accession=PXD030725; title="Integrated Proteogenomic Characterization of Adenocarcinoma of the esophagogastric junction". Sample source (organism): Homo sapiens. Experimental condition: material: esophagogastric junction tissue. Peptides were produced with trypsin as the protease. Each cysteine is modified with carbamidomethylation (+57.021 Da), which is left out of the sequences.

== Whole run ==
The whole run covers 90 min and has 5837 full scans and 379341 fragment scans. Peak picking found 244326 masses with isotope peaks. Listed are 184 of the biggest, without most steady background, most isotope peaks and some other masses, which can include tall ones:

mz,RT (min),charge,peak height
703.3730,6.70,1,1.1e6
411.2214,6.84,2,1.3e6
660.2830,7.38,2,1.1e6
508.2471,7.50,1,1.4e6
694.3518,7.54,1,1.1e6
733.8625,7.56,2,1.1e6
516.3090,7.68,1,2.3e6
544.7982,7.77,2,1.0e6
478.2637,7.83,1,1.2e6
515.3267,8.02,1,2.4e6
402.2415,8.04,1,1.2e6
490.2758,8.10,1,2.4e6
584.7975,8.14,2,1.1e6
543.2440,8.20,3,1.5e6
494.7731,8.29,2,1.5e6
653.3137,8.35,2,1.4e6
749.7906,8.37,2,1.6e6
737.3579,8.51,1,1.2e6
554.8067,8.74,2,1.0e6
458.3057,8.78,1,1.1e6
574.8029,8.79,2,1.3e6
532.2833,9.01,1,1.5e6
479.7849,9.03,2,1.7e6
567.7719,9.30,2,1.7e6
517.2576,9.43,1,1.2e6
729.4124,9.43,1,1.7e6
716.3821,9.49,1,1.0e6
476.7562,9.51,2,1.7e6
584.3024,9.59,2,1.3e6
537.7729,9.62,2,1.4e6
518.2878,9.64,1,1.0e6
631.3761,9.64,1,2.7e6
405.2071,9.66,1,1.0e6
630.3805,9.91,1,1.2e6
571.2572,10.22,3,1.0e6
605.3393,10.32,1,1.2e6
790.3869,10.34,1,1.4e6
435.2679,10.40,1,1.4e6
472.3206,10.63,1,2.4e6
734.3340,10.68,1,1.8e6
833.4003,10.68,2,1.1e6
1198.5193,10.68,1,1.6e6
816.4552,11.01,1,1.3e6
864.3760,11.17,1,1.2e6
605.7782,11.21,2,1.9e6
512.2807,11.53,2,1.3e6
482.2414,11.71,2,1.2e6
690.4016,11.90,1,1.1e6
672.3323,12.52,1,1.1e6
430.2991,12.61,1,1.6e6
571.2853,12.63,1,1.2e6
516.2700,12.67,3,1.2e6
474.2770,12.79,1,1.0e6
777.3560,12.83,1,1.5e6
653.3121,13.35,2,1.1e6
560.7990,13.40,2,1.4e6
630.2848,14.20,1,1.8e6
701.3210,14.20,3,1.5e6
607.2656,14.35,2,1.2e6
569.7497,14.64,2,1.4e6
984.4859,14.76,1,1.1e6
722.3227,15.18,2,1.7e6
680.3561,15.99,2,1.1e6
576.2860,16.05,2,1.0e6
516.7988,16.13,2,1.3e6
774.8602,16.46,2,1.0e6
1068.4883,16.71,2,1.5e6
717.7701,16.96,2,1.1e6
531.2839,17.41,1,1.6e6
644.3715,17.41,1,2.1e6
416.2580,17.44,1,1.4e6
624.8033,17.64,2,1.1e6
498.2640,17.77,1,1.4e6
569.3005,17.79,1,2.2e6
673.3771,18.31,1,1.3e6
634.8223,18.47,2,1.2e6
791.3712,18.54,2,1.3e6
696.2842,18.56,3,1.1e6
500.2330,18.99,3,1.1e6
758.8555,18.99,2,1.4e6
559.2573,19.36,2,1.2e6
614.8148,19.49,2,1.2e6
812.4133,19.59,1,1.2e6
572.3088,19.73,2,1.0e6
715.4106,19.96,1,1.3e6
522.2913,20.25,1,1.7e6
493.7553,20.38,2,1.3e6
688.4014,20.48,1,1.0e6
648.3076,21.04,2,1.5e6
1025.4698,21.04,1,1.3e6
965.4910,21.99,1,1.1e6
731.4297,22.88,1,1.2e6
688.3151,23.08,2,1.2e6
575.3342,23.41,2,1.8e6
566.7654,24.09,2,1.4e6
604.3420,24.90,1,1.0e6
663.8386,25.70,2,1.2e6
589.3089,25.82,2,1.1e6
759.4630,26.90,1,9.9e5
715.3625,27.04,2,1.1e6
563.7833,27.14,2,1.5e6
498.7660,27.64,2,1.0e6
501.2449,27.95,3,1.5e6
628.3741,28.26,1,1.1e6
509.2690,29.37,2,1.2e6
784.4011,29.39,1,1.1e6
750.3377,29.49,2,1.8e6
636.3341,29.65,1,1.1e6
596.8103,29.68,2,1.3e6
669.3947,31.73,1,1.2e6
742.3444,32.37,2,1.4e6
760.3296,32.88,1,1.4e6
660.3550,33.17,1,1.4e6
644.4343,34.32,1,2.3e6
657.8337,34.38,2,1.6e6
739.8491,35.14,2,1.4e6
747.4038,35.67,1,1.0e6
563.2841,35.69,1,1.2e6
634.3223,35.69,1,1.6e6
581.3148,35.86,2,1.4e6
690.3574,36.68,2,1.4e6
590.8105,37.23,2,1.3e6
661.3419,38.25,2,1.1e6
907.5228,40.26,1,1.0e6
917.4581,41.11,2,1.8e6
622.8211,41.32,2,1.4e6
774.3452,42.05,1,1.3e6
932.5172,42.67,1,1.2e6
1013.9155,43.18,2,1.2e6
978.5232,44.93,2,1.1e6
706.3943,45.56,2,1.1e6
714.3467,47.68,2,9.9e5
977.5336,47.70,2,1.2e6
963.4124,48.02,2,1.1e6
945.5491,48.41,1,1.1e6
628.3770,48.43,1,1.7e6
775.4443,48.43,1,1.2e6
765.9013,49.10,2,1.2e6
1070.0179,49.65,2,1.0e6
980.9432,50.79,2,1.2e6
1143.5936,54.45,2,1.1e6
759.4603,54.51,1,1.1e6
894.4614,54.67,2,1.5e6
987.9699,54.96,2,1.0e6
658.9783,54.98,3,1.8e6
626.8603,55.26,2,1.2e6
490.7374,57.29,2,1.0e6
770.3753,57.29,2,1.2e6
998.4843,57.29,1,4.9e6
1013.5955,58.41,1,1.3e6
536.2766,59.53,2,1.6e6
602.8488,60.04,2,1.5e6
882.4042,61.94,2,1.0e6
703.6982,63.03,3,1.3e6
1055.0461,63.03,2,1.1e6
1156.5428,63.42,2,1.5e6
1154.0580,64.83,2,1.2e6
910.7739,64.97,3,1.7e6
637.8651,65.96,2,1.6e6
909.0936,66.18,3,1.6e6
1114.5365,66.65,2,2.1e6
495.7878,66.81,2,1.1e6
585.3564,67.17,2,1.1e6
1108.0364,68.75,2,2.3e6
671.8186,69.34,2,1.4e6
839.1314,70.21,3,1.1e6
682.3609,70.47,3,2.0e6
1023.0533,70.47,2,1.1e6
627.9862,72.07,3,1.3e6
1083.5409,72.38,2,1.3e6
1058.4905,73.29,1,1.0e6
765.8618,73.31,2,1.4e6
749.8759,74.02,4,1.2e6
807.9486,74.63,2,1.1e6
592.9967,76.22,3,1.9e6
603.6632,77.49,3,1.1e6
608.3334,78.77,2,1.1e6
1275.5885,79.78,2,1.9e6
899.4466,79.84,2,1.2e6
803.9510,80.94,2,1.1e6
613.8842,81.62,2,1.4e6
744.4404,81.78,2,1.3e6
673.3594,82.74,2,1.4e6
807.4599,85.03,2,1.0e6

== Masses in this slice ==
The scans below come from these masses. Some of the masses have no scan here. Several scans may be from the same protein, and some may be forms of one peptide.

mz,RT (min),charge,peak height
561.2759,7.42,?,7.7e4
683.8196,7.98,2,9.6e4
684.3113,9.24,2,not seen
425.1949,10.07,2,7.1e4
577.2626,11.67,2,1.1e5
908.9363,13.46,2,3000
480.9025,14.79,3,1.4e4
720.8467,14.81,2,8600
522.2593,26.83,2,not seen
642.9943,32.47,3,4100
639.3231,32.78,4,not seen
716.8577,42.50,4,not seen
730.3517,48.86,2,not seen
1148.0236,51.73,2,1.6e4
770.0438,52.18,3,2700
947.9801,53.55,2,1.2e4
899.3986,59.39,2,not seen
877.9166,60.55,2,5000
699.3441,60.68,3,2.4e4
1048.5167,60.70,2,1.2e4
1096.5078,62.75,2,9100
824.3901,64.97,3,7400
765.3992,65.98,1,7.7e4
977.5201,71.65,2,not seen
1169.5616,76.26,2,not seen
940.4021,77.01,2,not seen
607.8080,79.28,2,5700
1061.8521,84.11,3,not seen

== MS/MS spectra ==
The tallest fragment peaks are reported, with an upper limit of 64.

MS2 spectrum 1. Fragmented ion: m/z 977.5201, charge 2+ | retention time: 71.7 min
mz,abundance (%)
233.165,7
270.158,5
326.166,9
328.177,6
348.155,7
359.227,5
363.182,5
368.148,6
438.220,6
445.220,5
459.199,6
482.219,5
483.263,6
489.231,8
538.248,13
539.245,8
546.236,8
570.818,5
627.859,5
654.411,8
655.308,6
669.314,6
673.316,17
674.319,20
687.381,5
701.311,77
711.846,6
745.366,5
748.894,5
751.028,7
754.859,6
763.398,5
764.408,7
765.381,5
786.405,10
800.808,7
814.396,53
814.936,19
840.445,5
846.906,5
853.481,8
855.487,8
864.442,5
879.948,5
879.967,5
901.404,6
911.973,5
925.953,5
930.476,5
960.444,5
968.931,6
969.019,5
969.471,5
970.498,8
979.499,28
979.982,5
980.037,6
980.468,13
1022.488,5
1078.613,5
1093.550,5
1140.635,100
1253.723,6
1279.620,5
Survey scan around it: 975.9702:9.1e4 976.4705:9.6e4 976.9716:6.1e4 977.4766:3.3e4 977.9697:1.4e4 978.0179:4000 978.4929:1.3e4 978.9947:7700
What it could be:
1) (+26)-LGEPDYIPSQQDILLAR, low
From: Guanine nucleotide-binding protein subunit alpha-13 (GNA13, Q14344), if the peptide is right
Interpreted peaks: b3 326.166 | internal PDYI 489.231 | b5 538.248 | y10(2+) 570.818 | internal PSQQDI 669.314 | a6 673.316 | b6 701.311 | a7 786.405 | b7 814.396 | y14(2+) 814.936 | b9-H2O 980.468 | y10 1140.635 | y11 1253.723

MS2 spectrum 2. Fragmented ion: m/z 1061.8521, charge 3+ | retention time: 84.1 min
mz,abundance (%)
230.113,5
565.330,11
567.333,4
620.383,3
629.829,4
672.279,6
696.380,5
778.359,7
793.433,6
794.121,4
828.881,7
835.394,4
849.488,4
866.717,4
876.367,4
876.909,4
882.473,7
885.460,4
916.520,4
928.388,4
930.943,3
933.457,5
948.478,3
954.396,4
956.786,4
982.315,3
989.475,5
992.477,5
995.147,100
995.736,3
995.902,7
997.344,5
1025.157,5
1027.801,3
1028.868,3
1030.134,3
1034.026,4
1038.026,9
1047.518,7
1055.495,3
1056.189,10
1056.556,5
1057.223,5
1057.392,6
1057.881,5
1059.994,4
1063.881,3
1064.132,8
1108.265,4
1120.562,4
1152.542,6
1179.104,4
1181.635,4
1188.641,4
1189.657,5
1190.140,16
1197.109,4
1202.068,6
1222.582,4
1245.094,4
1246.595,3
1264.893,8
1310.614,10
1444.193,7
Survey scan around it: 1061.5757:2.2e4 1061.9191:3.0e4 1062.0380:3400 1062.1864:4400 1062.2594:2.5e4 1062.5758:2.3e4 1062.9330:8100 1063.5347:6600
What it could be:
1) LSPPGIMSVLDDVCATMHATGGGADQTLLQK, low
From: Unconventional myosin-If (MYO1F, O00160), if the peptide is right
Interpreted peaks: b6 565.330 | b7 696.380 | b9 882.473 | y8 916.520 | b19-H2O(2+) 989.475 | precursor-NH3(3+) 1056.189 | y12 1188.641

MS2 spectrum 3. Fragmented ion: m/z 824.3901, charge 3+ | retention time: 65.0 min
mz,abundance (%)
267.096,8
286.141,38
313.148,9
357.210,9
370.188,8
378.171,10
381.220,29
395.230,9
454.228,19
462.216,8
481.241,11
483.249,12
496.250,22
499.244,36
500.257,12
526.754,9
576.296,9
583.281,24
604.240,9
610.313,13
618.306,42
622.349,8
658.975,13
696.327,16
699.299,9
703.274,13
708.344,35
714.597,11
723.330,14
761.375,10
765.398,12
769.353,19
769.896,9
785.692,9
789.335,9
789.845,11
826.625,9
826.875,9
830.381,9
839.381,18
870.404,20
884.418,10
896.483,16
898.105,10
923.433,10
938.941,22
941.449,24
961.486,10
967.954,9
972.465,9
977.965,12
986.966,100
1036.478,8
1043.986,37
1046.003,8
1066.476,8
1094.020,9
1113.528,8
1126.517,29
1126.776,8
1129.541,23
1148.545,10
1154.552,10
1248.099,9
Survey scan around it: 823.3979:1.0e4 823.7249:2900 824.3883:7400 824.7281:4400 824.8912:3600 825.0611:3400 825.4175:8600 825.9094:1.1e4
What it could be:
1) VN(deam)AVNPTVVMTSMGQATWSDPHK, high
From: L-xylulose reductase (DCXR, Q7Z4W1)
Interpreted peaks: b3 286.141 | internal NPT 313.148 | y3 381.220 | y8-H2O(2+) 462.216 | b5-H2O 481.241 | y4 496.250 | b5 499.244 | y5 583.281 | y13(2+) 723.330 | y6 769.353 | y7 870.404 | y8-H2O 923.433 | y8 941.449 | y18-H2O(2+) 977.965 | y18(2+) 986.966 | y19(2+) 1043.986 | y10 1126.517

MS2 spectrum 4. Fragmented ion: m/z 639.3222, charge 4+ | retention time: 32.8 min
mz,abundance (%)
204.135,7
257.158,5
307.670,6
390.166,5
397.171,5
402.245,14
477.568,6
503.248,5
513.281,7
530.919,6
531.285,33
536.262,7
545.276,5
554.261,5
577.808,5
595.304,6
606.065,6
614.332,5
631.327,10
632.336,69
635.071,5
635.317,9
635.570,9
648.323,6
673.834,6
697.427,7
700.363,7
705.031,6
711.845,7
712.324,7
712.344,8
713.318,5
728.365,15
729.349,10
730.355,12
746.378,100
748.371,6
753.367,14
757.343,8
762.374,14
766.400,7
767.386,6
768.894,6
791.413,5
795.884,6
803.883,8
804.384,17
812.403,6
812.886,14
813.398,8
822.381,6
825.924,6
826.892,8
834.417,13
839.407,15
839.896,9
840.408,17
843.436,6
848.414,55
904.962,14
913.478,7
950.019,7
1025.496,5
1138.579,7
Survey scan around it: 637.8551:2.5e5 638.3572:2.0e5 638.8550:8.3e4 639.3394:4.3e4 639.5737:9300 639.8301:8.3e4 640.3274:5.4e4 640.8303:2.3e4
What it could be:
1) DQQQKPLYHHFTTAINTENIR, high
From: Guanine nucleotide-binding protein subunit alpha-13 (GNA13, Q14344)
Interpreted peaks: internal QK 257.158 | y5-H2O(2+) 307.670 | y3 402.245 | y4-H2O 513.281 | y4 531.285 | y5-H2O 614.332 | y11-H2O(2+) 631.327 | y5 632.336 | precursor-NH3(4+) 635.071 | precursor-NH3(4+) M+1 635.317 | precursor-NH3(4+) M+2 635.570 | internal PLYHH 648.323 | y12-NH3(2+) 700.363 | b11(2+) 711.845 | b11(2+) M+1 712.344 | y6-H2O 728.365 | y6-NH3 729.349 | y6 746.378 | b12-H2O(2+) 753.367 | b12(2+) 762.374 | y13-NH3(2+) 768.894 | b13-H2O(2+) 803.883 | b13-NH3(2+) 804.384 | b13(2+) 812.886 | b14-H2O(2+) 839.407 | b14-NH3(2+) 839.896 | b14(2+) 848.414 | b15(2+) 904.962 | y8-NH3 913.478 | b9 1138.579

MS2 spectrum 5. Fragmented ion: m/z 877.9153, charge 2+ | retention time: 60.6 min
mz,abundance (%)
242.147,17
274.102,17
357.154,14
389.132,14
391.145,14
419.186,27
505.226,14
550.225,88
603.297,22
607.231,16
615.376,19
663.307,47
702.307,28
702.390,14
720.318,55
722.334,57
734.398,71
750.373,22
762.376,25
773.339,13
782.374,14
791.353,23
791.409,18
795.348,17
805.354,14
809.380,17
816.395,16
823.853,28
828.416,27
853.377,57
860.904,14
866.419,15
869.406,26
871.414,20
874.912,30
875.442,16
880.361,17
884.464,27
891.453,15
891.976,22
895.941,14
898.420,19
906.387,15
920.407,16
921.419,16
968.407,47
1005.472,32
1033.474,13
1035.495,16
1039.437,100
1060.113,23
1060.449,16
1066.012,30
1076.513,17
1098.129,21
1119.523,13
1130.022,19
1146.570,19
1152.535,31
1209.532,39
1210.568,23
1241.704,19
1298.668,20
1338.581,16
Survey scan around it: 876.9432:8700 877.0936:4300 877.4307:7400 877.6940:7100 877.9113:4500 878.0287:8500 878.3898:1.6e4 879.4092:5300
What it could be:
1) LVSSSEFDQVLMEDR, high
From: Guanine nucleotide-binding protein subunit alpha-13 (GNA13, Q14344)
Interpreted peaks: y3 419.186 | y4 550.225 | b6 603.297 | y5 663.307 | b7 750.373 | y6 762.376 | precursor-NH3(2+) 869.406 | y8 1005.472 | y9 1152.535

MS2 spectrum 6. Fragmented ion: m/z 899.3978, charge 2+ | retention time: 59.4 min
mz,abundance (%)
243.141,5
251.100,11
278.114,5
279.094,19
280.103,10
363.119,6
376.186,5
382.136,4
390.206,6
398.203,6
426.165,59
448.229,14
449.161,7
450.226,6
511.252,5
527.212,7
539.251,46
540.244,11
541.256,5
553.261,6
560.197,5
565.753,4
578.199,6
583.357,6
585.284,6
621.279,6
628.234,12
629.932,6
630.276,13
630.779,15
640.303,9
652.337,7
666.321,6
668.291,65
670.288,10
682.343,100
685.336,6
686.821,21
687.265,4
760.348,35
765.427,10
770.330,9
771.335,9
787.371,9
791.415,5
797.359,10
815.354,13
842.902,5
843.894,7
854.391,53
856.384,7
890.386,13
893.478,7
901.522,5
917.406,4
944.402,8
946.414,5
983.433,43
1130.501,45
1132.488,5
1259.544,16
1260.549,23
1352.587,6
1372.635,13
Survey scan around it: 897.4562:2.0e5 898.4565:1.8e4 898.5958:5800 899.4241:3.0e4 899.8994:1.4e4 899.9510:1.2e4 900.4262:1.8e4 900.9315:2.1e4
What it could be:
1) DYFLEFEGDPHCLR, very high
From: Guanine nucleotide-binding protein subunit alpha-13 (GNA13, Q14344)
Interpreted peaks: a2 251.100 | b2 279.094 | b3 426.165 | y3 448.229 | a4 511.252 | b4 539.251 | internal YFLE 553.261 | y9(2+) 565.753 | y4 585.284 | y10-H2O(2+) 621.279 | y10(2+) 630.276 | y10(2+) M+1 630.779 | b5 668.291 | y5 682.343 | y11(2+) 686.821 | y12(2+) 760.348 | y6 797.359 | b6 815.354 | y7 854.391 | precursor-H2O(2+) 890.386 | b7 944.402 | y8 983.433 | y9 1130.501 | y10 1259.544 | y10 M+1 1260.549 | y11 1372.635

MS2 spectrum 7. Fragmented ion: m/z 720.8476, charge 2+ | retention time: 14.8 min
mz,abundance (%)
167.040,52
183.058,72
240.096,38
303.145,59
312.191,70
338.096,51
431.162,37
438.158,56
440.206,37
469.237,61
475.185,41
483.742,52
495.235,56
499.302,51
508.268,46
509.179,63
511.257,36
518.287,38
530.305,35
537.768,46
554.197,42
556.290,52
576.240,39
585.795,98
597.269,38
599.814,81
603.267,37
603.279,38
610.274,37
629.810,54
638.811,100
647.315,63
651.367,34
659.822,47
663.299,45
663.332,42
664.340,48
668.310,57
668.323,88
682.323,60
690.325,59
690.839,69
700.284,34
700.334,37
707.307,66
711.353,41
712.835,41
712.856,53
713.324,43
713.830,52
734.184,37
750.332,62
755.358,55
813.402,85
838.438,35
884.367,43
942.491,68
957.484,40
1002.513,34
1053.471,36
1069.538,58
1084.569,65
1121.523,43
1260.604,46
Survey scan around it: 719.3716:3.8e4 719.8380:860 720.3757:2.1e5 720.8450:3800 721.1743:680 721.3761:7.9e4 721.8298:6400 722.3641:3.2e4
What it could be:
1) DQQQKPLYHHF, moderate
From: Guanine nucleotide-binding protein subunit alpha-13 (GNA13, Q14344), if the peptide is right
Interpreted peaks: y2 303.145 | y3 440.206 | y4 603.267 | b10-NH3(2+) 629.810 | y10(2+) 663.332 | y6 813.402 | b7 838.438 | y8 1069.538 | b9-NH3 1121.523

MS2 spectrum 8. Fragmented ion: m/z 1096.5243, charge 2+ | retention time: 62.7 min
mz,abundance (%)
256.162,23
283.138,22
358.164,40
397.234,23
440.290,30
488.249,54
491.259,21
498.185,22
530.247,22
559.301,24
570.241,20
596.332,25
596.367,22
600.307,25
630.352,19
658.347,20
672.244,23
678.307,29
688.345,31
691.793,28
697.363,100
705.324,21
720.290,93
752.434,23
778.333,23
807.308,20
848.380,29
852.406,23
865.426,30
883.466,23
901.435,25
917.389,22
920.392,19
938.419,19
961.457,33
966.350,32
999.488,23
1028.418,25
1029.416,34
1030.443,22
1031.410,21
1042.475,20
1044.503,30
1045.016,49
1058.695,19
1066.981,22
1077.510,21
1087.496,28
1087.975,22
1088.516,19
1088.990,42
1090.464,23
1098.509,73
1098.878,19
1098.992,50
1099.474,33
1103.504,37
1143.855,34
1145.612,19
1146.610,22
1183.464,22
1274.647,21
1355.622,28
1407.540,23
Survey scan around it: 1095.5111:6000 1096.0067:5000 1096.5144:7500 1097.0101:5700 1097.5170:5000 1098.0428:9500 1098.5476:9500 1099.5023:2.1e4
What it could be:
1) EIDLYQGAAQYENPPHIYA, low
From: Unconventional myosin-If (MYO1F, O00160), if the peptide is right
Interpreted peaks: b3 358.164 | y5 600.307 | y12-H2O(2+) 678.307 | y6 697.363 | y15-H2O(2+) 852.406 | b9 961.457 | precursor-H2O(2+) 1087.496 | y9 1103.504 | y12-H2O 1355.622

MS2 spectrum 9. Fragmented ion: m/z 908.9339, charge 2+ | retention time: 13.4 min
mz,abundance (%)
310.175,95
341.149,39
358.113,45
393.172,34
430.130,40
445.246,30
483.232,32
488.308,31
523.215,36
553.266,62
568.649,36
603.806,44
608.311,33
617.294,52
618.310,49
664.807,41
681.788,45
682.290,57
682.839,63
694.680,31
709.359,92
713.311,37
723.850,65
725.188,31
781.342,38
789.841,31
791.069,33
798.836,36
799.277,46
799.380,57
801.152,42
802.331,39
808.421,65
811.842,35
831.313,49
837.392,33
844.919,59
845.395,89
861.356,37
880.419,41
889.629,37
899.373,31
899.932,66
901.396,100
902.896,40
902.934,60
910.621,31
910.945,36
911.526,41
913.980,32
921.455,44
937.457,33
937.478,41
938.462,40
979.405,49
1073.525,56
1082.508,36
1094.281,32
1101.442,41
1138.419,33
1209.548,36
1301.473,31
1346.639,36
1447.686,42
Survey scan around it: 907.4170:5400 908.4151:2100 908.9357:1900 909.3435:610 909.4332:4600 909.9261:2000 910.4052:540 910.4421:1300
What it could be:
1) KADGVHTVEPTEAGDYK, high
From: Transmembrane emp24 domain-containing protein 1 (TMED1, Q13445)
Interpreted peaks: y2 310.175 | y5 553.266 | b6 608.311 | y12-H2O(2+) 664.807 | b7 709.359 | b8 808.421 | y8 880.419 | precursor-H2O(2+) 899.932 | b9 937.478 | y11 1209.548 | y12 1346.639

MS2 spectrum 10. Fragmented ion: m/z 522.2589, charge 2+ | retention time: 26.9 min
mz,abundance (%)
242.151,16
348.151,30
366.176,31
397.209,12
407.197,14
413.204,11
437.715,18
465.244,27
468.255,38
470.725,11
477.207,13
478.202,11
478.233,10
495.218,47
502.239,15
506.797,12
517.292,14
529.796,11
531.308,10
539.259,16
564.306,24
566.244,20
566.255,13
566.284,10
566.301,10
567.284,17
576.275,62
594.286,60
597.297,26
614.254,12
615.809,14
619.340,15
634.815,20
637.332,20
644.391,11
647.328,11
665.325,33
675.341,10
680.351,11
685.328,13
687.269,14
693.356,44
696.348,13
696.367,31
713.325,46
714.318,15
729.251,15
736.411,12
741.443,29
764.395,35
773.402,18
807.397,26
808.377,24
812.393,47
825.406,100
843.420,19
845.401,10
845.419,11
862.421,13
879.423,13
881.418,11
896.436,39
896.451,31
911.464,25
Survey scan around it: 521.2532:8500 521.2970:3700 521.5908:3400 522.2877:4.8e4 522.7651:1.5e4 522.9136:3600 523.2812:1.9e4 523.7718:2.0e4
What it could be:
1) FAEVEHVVN, very high
From: L-xylulose reductase (DCXR, Q7Z4W1)
Interpreted peaks: b3 348.151 | internal VEH 366.176 | y7(2+) 413.204 | internal VEHV 465.244 | y4 468.255 | internal EVEH 495.218 | b5 576.275 | y5 597.297 | a6 685.328 | y6 696.367 | b6 713.325 | y7-H2O 807.397 | y7-NH3 808.377 | b7 812.393 | y7 825.406 | y8-NH3 879.423 | y8 896.451 | b8 911.464

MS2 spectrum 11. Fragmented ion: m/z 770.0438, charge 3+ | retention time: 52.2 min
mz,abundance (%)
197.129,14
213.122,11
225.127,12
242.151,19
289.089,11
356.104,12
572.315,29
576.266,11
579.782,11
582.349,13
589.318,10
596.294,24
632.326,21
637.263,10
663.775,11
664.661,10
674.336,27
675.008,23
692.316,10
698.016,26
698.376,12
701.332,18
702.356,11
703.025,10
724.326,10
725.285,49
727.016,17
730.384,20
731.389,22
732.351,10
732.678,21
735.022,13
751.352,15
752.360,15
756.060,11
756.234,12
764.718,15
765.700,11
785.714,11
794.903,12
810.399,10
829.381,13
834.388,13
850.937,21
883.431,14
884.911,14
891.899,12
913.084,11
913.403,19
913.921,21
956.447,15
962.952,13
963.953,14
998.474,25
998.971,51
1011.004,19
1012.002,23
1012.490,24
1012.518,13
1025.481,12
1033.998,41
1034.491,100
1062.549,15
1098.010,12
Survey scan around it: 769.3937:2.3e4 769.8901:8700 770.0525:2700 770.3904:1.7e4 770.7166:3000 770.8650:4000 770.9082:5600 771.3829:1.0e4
What it could be:
1) LQAAVGTHEHFNSWSAGFVIH, very high
From: Unconventional myosin-If (MYO1F, O00160)
Interpreted peaks: b2-NH3 225.127 | b2 242.151 | y5 572.315 | b11(2+) 596.294 | y12-H2O(2+) 692.316 | y12(2+) 701.332 | y7 730.384 | y20(3+) 732.351 | y14(2+) 834.388 | y15(2+) 884.911 | y16(2+) 913.403 | y17(2+) 962.952 | y18(2+) 998.474 | y18(2+) M+1 998.971 | y19-NH3(2+) 1025.481 | y19(2+) 1033.998 | y19(2+) M+1 1034.491 | y20(2+) 1098.010

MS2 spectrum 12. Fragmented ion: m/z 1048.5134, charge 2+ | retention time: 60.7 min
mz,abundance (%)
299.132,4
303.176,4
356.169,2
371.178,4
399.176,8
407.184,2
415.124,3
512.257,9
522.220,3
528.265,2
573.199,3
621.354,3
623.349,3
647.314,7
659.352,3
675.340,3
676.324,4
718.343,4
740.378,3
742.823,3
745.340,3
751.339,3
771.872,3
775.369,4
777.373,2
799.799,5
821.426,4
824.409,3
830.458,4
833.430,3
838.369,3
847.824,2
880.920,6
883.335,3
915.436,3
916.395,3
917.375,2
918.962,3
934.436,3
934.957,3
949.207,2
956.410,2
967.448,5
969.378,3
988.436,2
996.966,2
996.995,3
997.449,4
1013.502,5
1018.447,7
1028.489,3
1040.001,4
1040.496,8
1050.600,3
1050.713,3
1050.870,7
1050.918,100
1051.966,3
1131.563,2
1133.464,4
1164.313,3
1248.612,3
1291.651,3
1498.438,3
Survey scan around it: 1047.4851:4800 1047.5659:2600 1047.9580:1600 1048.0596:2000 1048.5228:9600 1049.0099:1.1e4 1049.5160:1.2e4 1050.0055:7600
What it could be:
1) NFHIYYQLLEGASQEQR, high
From: Unconventional myosin-If (MYO1F, O00160)
Interpreted peaks: y2 303.176 | a3 371.178 | b3 399.176 | b4 512.257 | y5 647.314 | y6 718.343 | y7 775.369 | precursor-NH3(2+) 1040.001 | precursor-NH3(2+) M+1 1040.496

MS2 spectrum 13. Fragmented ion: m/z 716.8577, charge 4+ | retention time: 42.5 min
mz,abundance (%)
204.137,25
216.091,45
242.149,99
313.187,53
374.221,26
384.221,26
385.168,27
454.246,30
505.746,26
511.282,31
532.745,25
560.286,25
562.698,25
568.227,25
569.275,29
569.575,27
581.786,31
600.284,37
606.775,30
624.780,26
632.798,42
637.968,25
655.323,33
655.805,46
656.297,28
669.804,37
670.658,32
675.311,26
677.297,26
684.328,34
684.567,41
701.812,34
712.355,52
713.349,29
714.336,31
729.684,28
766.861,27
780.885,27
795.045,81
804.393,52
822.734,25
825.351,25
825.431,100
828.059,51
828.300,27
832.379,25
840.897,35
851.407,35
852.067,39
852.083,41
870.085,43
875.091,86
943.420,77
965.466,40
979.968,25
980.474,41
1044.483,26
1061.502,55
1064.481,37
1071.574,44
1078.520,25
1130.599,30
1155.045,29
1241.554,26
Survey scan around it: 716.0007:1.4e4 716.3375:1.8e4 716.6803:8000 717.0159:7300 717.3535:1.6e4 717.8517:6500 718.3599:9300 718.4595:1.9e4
What it could be:
1) LQAAVGTHEHFNSWSAGFVIHHYAGK, high
From: Unconventional myosin-If (MYO1F, O00160)
Interpreted peaks: y2 204.137 | b2 242.149 | b3 313.187 | b4 384.221 | y8-NH3(2+) 454.246 | y6 712.355 | b14-H2O(2+) 780.885 | y7 825.431 | y23(3+) 851.407 | y24(3+) 875.091 | y9 1071.574

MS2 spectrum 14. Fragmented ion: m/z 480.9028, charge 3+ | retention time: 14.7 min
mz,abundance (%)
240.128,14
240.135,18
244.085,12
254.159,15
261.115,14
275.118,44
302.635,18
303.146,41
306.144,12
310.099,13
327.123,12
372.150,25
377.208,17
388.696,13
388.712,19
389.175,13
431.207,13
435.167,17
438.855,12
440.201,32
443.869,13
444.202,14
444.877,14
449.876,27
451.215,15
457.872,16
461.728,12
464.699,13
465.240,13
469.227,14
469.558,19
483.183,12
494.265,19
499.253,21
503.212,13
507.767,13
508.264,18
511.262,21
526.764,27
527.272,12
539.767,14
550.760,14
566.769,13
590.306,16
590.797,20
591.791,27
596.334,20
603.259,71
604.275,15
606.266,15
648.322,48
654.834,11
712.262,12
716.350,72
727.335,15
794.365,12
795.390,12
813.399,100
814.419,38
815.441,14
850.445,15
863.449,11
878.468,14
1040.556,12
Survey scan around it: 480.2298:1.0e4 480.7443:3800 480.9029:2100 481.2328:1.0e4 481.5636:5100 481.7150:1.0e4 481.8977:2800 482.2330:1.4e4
What it could be:
1) DQQQKPLYHHF, very high
From: Guanine nucleotide-binding protein subunit alpha-13 (GNA13, Q14344)
Interpreted peaks: y2 303.146 | b5-NH3(2+) 306.144 | b3 372.150 | y3 440.201 | b4-NH3 483.183 | internal PLYH 511.262 | y8-NH3(2+) 526.764 | y9-NH3(2+) 590.797 | y4 603.259 | internal PLYHH 648.322 | y10-NH3(2+) 654.834 | y5 716.350 | y6 813.399

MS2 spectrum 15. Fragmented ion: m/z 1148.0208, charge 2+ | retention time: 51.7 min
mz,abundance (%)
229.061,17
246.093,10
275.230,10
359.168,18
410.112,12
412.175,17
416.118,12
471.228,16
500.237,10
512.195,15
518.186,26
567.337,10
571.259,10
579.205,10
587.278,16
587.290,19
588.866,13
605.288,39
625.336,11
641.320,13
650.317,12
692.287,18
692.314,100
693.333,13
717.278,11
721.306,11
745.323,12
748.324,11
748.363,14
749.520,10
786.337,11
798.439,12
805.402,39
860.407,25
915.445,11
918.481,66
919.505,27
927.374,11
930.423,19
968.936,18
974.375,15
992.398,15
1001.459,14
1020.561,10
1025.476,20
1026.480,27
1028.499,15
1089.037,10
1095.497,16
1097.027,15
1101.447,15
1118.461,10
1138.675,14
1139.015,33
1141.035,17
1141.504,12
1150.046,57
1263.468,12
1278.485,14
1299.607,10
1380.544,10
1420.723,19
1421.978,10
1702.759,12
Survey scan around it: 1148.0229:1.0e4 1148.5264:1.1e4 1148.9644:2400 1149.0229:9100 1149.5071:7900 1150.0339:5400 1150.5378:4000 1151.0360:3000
What it could be:
1) NMLIDCENQCVIISGESGAGK, high
From: Unconventional myosin-If (MYO1F, O00160)
Interpreted peaks: b2-NH3 229.061 | b2 246.093 | b3 359.168 | internal IDCE 518.186 | y7-H2O 587.278 | b5 587.290 | y7 605.288 | y8 692.314 | y9 805.402 | y10 918.481 | y18(2+) 968.936 | y19(2+) 1025.476 | b9-NH3 1101.447 | b9 1118.461 | precursor-H2O(2+) 1139.015 | b10 1278.485

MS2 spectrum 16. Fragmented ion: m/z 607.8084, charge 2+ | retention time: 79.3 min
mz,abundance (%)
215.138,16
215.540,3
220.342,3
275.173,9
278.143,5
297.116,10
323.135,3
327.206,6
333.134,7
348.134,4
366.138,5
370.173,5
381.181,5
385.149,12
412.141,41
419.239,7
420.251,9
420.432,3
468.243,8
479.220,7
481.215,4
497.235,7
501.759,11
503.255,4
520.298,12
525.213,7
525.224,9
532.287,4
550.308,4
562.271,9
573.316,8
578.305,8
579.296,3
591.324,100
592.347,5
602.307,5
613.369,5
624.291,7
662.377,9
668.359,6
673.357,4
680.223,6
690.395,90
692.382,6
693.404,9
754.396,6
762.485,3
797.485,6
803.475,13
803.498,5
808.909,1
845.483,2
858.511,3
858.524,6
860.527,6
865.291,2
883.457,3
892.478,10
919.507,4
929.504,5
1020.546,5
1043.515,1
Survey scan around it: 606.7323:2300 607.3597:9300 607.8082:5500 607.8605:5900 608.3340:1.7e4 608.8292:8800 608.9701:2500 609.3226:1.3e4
What it could be:
1) (pyro)-QANDLVATLMR, very high
From: Unconventional myosin-If (MYO1F, O00160)
Interpreted peaks: internal TL 215.138 | b3 297.116 | b4 412.141 | y3 419.239 | y4-NH3 503.255 | b5 525.224 | y5-H2O 573.316 | y5 591.324 | b6 624.291 | y6-NH3 673.357 | y6 690.395 | y7 803.475

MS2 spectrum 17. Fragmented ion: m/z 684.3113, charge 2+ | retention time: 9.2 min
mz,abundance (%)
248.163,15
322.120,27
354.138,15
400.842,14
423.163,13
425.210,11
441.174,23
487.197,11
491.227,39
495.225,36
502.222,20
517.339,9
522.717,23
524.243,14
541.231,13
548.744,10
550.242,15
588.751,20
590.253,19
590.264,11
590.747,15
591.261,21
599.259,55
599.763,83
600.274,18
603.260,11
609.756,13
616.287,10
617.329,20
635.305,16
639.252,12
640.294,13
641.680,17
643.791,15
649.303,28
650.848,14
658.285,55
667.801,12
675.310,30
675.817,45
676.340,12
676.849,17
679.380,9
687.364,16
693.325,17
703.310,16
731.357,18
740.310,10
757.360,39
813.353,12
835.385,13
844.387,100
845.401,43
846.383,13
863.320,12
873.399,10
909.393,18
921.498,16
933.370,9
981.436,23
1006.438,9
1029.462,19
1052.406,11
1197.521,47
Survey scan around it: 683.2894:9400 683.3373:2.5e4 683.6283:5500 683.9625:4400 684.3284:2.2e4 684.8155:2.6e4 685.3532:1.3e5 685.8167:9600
What it could be:
1) AVTN(deam)HSVYCSTK, very high
From: L-xylulose reductase (DCXR, Q7Z4W1)
Interpreted peaks: y2 248.163 | internal TN(deam)H 354.138 | internal TN(deam)HS 441.174 | y8(2+) 491.227 | y4 495.225 | b5 524.243 | y9(2+) 548.744 | y10-H2O(2+) 590.264 | y10-NH3(2+) 590.747 | y10(2+) 599.259 | y11-NH3(2+) 640.294 | y5 658.285 | precursor-H2O(2+) 675.310 | precursor-NH3(2+) 675.817 | b7-NH3 693.325 | y6 757.360 | y7 844.387 | b8 873.399 | y8 981.436 | y10 1197.521

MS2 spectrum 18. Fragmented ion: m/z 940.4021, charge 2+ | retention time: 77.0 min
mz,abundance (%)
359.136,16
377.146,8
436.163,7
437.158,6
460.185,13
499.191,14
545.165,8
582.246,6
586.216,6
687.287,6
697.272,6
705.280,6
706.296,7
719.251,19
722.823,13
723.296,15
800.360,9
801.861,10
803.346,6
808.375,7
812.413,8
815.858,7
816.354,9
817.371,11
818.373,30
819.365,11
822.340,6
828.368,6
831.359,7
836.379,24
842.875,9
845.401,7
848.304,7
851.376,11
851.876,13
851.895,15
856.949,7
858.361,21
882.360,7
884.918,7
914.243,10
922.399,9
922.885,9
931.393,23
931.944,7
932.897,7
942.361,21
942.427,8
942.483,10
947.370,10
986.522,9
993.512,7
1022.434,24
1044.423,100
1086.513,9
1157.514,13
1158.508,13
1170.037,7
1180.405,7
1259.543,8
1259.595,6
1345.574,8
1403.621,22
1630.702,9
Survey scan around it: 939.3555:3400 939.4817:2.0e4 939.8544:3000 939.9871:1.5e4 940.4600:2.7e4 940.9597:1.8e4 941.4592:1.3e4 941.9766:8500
What it could be:
1) SGMTTGSTLPVEGGFWAC, carrying a sodium ion in place of a proton (+21.982 Da) at an undetermined site, high
From: L-xylulose reductase (DCXR, Q7Z4W1)
Interpreted peaks: b4-H2O 359.136 | b4 377.146 | y3 436.163 | b5-H2O 460.185 | y6 697.272 | b8-H2O 705.280 | b8 723.296 | b9-H2O 818.373 | b9 836.379 | y7 848.304 | precursor-H2O(2+) 931.393 | y8 947.370 | y9 1044.423 | y10 1157.514 | y10 M+1 1158.508 | y12 1345.574 | b16 1630.702

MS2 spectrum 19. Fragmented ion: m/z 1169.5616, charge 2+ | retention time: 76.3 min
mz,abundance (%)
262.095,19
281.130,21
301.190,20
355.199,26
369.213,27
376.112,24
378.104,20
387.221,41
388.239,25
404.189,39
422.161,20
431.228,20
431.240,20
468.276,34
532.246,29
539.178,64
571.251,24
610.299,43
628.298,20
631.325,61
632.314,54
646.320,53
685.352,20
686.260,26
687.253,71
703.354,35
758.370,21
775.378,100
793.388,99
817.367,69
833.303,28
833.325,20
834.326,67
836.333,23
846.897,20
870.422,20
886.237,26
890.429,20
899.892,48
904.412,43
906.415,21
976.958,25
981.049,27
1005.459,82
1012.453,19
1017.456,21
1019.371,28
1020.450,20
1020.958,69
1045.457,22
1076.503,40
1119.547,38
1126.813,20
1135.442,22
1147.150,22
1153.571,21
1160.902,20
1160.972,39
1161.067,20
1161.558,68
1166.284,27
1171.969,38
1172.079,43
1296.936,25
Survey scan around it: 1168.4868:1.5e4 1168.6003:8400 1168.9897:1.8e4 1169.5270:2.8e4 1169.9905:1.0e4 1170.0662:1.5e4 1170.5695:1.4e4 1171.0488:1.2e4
What it could be:
1) SVLSVCFPGCLLTSGEAEQQR, very high
From: Guanine nucleotide-binding protein subunit alpha-13 (GNA13, Q14344)
Interpreted peaks: b4-H2O 369.213 | b4 387.221 | y3 431.240 | b5-H2O 468.276 | y5 631.325 | b6 646.320 | b7-H2O 775.378 | b7 793.388 | y7 817.367 | y15(2+) 846.897 | b8 890.429 | y8 904.412 | y9 1005.459 | y19(2+) 1076.503 | precursor-NH3(2+) 1161.067

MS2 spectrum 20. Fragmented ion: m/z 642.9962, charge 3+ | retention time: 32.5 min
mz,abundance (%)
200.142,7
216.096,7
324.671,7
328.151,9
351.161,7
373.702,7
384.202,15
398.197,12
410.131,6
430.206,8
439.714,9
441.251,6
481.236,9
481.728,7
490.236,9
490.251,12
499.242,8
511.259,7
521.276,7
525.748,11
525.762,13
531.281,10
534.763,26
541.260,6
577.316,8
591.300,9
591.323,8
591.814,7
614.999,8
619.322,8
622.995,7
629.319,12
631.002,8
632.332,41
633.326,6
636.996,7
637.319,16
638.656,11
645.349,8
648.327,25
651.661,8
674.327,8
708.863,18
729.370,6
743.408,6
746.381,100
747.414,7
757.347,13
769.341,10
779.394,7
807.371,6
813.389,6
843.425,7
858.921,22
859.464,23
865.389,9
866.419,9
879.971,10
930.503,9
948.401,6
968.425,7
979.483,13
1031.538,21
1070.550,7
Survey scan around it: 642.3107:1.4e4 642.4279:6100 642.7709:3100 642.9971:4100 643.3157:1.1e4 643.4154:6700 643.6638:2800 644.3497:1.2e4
Compared with scan 4, the neutral mass is about 627.29 Da lighter. Shared peaks include that scan's y4, y5 and y6. Moved by the same mass, divided by the ion's charge: scan 4's b11(2+) to 398.197 (b6(2+) here), b13(2+) to 499.242 (b8(2+) here), b14(2+) to 534.763 (b9(2+) here).
What it could be:
1) PLYHHFTTAINTENIR, very high
From: Guanine nucleotide-binding protein subunit alpha-13 (GNA13, Q14344)
Interpreted peaks: internal NT 216.096 | b5(2+) 324.671 | b6(2+) 398.197 | b7-H2O(2+) 439.714 | b8-H2O(2+) 490.236 | b8(2+) 499.242 | b4 511.259 | b9-H2O(2+) 525.762 | y4 531.281 | b9(2+) 534.763 | b10(2+) 591.300 | y5 632.332 | precursor-H2O(3+) 636.996 | precursor-NH3(3+) 637.319 | b5 648.327 | y12(2+) 708.863 | y6 746.381 | y14(2+) 858.921 | y7 859.464 | y8 930.503 | b8-H2O 979.483 | y9 1031.538

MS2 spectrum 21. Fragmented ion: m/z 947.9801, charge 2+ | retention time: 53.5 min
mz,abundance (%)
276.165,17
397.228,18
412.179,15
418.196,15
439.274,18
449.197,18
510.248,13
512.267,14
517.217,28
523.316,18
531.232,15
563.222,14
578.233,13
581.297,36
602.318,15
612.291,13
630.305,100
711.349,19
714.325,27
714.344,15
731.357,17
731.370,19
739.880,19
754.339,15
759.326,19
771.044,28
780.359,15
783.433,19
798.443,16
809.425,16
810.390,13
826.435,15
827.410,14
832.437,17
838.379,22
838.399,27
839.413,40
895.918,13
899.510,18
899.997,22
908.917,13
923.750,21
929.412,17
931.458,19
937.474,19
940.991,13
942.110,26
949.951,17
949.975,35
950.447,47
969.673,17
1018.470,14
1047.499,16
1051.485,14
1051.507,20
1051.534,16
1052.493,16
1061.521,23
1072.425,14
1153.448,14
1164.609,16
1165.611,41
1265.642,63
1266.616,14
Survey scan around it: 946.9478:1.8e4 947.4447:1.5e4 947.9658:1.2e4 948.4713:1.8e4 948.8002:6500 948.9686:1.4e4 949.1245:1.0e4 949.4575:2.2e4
What it could be:
1) SESINVTLNVEQAAYTR, very high
From: Unconventional myosin-If (MYO1F, O00160)
Interpreted peaks: y2 276.165 | b5 531.232 | y5 581.297 | b6-H2O 612.291 | b6 630.305 | b7-NH3 714.325 | b7 731.357 | y13-NH3(2+) 731.370 | y13(2+) 739.880 | b8-H2O 826.435 | b8-NH3 827.410 | y7 838.399 | y8 937.474 | y9 1051.507 | y10 1164.609 | y11 1265.642

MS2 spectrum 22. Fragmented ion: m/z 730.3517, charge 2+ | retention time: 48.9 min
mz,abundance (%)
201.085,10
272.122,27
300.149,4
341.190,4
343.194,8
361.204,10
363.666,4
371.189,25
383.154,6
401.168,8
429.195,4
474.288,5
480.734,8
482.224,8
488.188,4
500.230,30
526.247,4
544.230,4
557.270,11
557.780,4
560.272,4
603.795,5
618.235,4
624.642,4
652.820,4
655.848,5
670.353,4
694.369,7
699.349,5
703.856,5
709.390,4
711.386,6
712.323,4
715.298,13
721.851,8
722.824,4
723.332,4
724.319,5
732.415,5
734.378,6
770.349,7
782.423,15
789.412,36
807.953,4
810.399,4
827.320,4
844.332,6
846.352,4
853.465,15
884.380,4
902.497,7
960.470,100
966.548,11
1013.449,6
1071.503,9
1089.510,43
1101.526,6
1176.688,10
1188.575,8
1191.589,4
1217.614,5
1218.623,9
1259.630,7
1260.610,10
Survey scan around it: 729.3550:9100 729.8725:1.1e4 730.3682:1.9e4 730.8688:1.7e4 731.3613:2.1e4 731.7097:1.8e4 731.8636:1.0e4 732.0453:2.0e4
What it could be:
1) AEAVEPEEMLDVK, very high
From: Transmembrane emp24 domain-containing protein 1 (TMED1, Q13445)
Interpreted peaks: b2 201.085 | b3 272.122 | y3-H2O 343.194 | y3 361.204 | b4 371.189 | internal EAVE 429.195 | y4 474.288 | y8(2+) 480.734 | b5-H2O 482.224 | b5 500.230 | y6 734.378 | y8 960.470 | y9-H2O 1071.503 | y9 1089.510 | y10 1188.575 | y11 1259.630

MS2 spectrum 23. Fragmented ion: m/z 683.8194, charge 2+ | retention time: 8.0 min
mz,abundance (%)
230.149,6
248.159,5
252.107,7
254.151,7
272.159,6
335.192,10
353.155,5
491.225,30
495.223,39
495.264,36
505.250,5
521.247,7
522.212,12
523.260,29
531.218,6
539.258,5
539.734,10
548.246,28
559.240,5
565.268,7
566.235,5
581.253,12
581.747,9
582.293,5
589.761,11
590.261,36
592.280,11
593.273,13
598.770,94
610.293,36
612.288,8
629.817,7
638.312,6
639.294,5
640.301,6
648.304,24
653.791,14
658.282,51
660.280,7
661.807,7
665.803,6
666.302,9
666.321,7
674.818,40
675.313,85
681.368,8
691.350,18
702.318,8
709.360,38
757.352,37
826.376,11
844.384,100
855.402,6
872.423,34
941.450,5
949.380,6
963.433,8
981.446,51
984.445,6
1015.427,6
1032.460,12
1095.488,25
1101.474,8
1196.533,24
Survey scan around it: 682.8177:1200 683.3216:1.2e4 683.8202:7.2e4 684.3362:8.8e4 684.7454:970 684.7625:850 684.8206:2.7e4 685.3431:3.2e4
Relative to scan 17, this peptide measures about 0.98 Da lighter. Shared peaks include that scan's y2, y4, y5, y6, y7, y8 and y8(2+). Moved by the same mass, divided by the ion's charge: that scan's b5 to 523.260, b8 to 872.423, y9(2+) to 548.246, y10 to 1196.533, y10(2+) to 598.770.
What it could be:
1) AVTNHSVYCSTK, very high
From: L-xylulose reductase (DCXR, Q7Z4W1)
Interpreted peaks: y2-H2O 230.149 | y2 248.159 | internal NH 252.107 | b3-H2O 254.151 | b3 272.159 | y3 335.192 | internal TNH 353.155 | y8(2+) 491.225 | y4 495.223 | a5 495.264 | b5-H2O 505.250 | b5 523.260 | y9-NH3(2+) 539.734 | y9(2+) 548.246 | y10-H2O(2+) 589.761 | y10-NH3(2+) 590.261 | b6-H2O 592.280 | y10(2+) 598.770 | b6 610.293 | y11-H2O(2+) 639.294 | y11(2+) 648.304 | y5 658.282 | precursor-H2O(2+) 674.818 | precursor-NH3(2+) 675.313 | a7 681.368 | b7-H2O 691.350 | b7 709.360 | y6 757.352 | y7-H2O 826.376 | y7 844.384 | b8-NH3 855.402 | b8 872.423 | y8-H2O 963.433 | y8 981.446 | b9-NH3 1015.427 | b9 1032.460 | y9 1095.488 | b10-H2O 1101.474 | y10 1196.533

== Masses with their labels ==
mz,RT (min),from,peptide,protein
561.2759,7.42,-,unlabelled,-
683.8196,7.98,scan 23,AVTNHSVYCSTK,DCXR
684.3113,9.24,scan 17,AVTN(deam)HSVYCSTK,DCXR
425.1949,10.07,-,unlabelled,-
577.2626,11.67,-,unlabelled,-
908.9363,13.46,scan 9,KADGVHTVEPTEAGDYK,TMED1
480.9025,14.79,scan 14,DQQQKPLYHHF,GNA13
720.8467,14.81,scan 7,DQQQKPLYHHF (uncertain),"GNA13, if the peptide is right"
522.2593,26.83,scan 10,FAEVEHVVN,DCXR
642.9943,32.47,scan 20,PLYHHFTTAINTENIR,GNA13
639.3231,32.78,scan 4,DQQQKPLYHHFTTAINTENIR,GNA13
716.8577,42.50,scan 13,LQAAVGTHEHFNSWSAGFVIHHYAGK,MYO1F
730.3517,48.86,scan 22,AEAVEPEEMLDVK,TMED1
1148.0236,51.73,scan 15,NMLIDCENQCVIISGESGAGK,MYO1F
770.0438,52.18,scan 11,LQAAVGTHEHFNSWSAGFVIH,MYO1F
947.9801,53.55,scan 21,SESINVTLNVEQAAYTR,MYO1F
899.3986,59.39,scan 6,DYFLEFEGDPHCLR,GNA13
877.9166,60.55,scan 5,LVSSSEFDQVLMEDR,GNA13
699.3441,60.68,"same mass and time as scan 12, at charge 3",NFHIYYQLLEGASQEQR,MYO1F
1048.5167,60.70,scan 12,NFHIYYQLLEGASQEQR,MYO1F
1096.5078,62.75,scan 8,EIDLYQGAAQYENPPHIYA (only a guess),"MYO1F, if the peptide is right"
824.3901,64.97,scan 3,VN(deam)AVNPTVVMTSMGQATWSDPHK,DCXR
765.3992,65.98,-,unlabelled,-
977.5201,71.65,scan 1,(+26)-LGEPDYIPSQQDILLAR (only a guess),"GNA13, if the peptide is right"
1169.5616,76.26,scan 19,SVLSVCFPGCLLTSGEAEQQR,GNA13
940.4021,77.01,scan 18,SGMTTGSTLPVEGGFWAC + a sodium ion in place of a proton (+21.982 Da) (site open),DCXR
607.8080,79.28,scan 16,(pyro)-QANDLVATLMR,MYO1F
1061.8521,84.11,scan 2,LSPPGIMSVLDDVCATMHATGGGADQTLLQK (uncertain),"MYO1F, if the peptide is right"

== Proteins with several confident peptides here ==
- Scans 3, 10, 17, 18 and 23: 4 peptides of L-xylulose reductase (DCXR, Q7Z4W1). These scans cover residues 142-153, 174-196, 209-217 and 227-244 of its 244 residues.
- Scans 4, 5, 6, 14, 19 and 20: 6 peptides of Guanine nucleotide-binding protein subunit alpha-13 (GNA13, Q14344). These scans cover residues 9-29, 246-260, 307-320 and 336-356 of its 377 residues. Scans 1 and 7 may belong here too.
- Scans 9 and 22: 2 peptides of Transmembrane emp24 domain-containing protein 1 (TMED1, Q13445). These scans cover residues 88-104 and 138-150 of its 227 residues.
- Scans 11, 12, 13, 15, 16 and 21: 6 peptides of Unconventional myosin-If (MYO1F, O00160). These scans cover residues 96-116, 206-222, 334-350, 483-508 and 566-576 of its 1098 residues. Scans 2 and 8 may belong here too.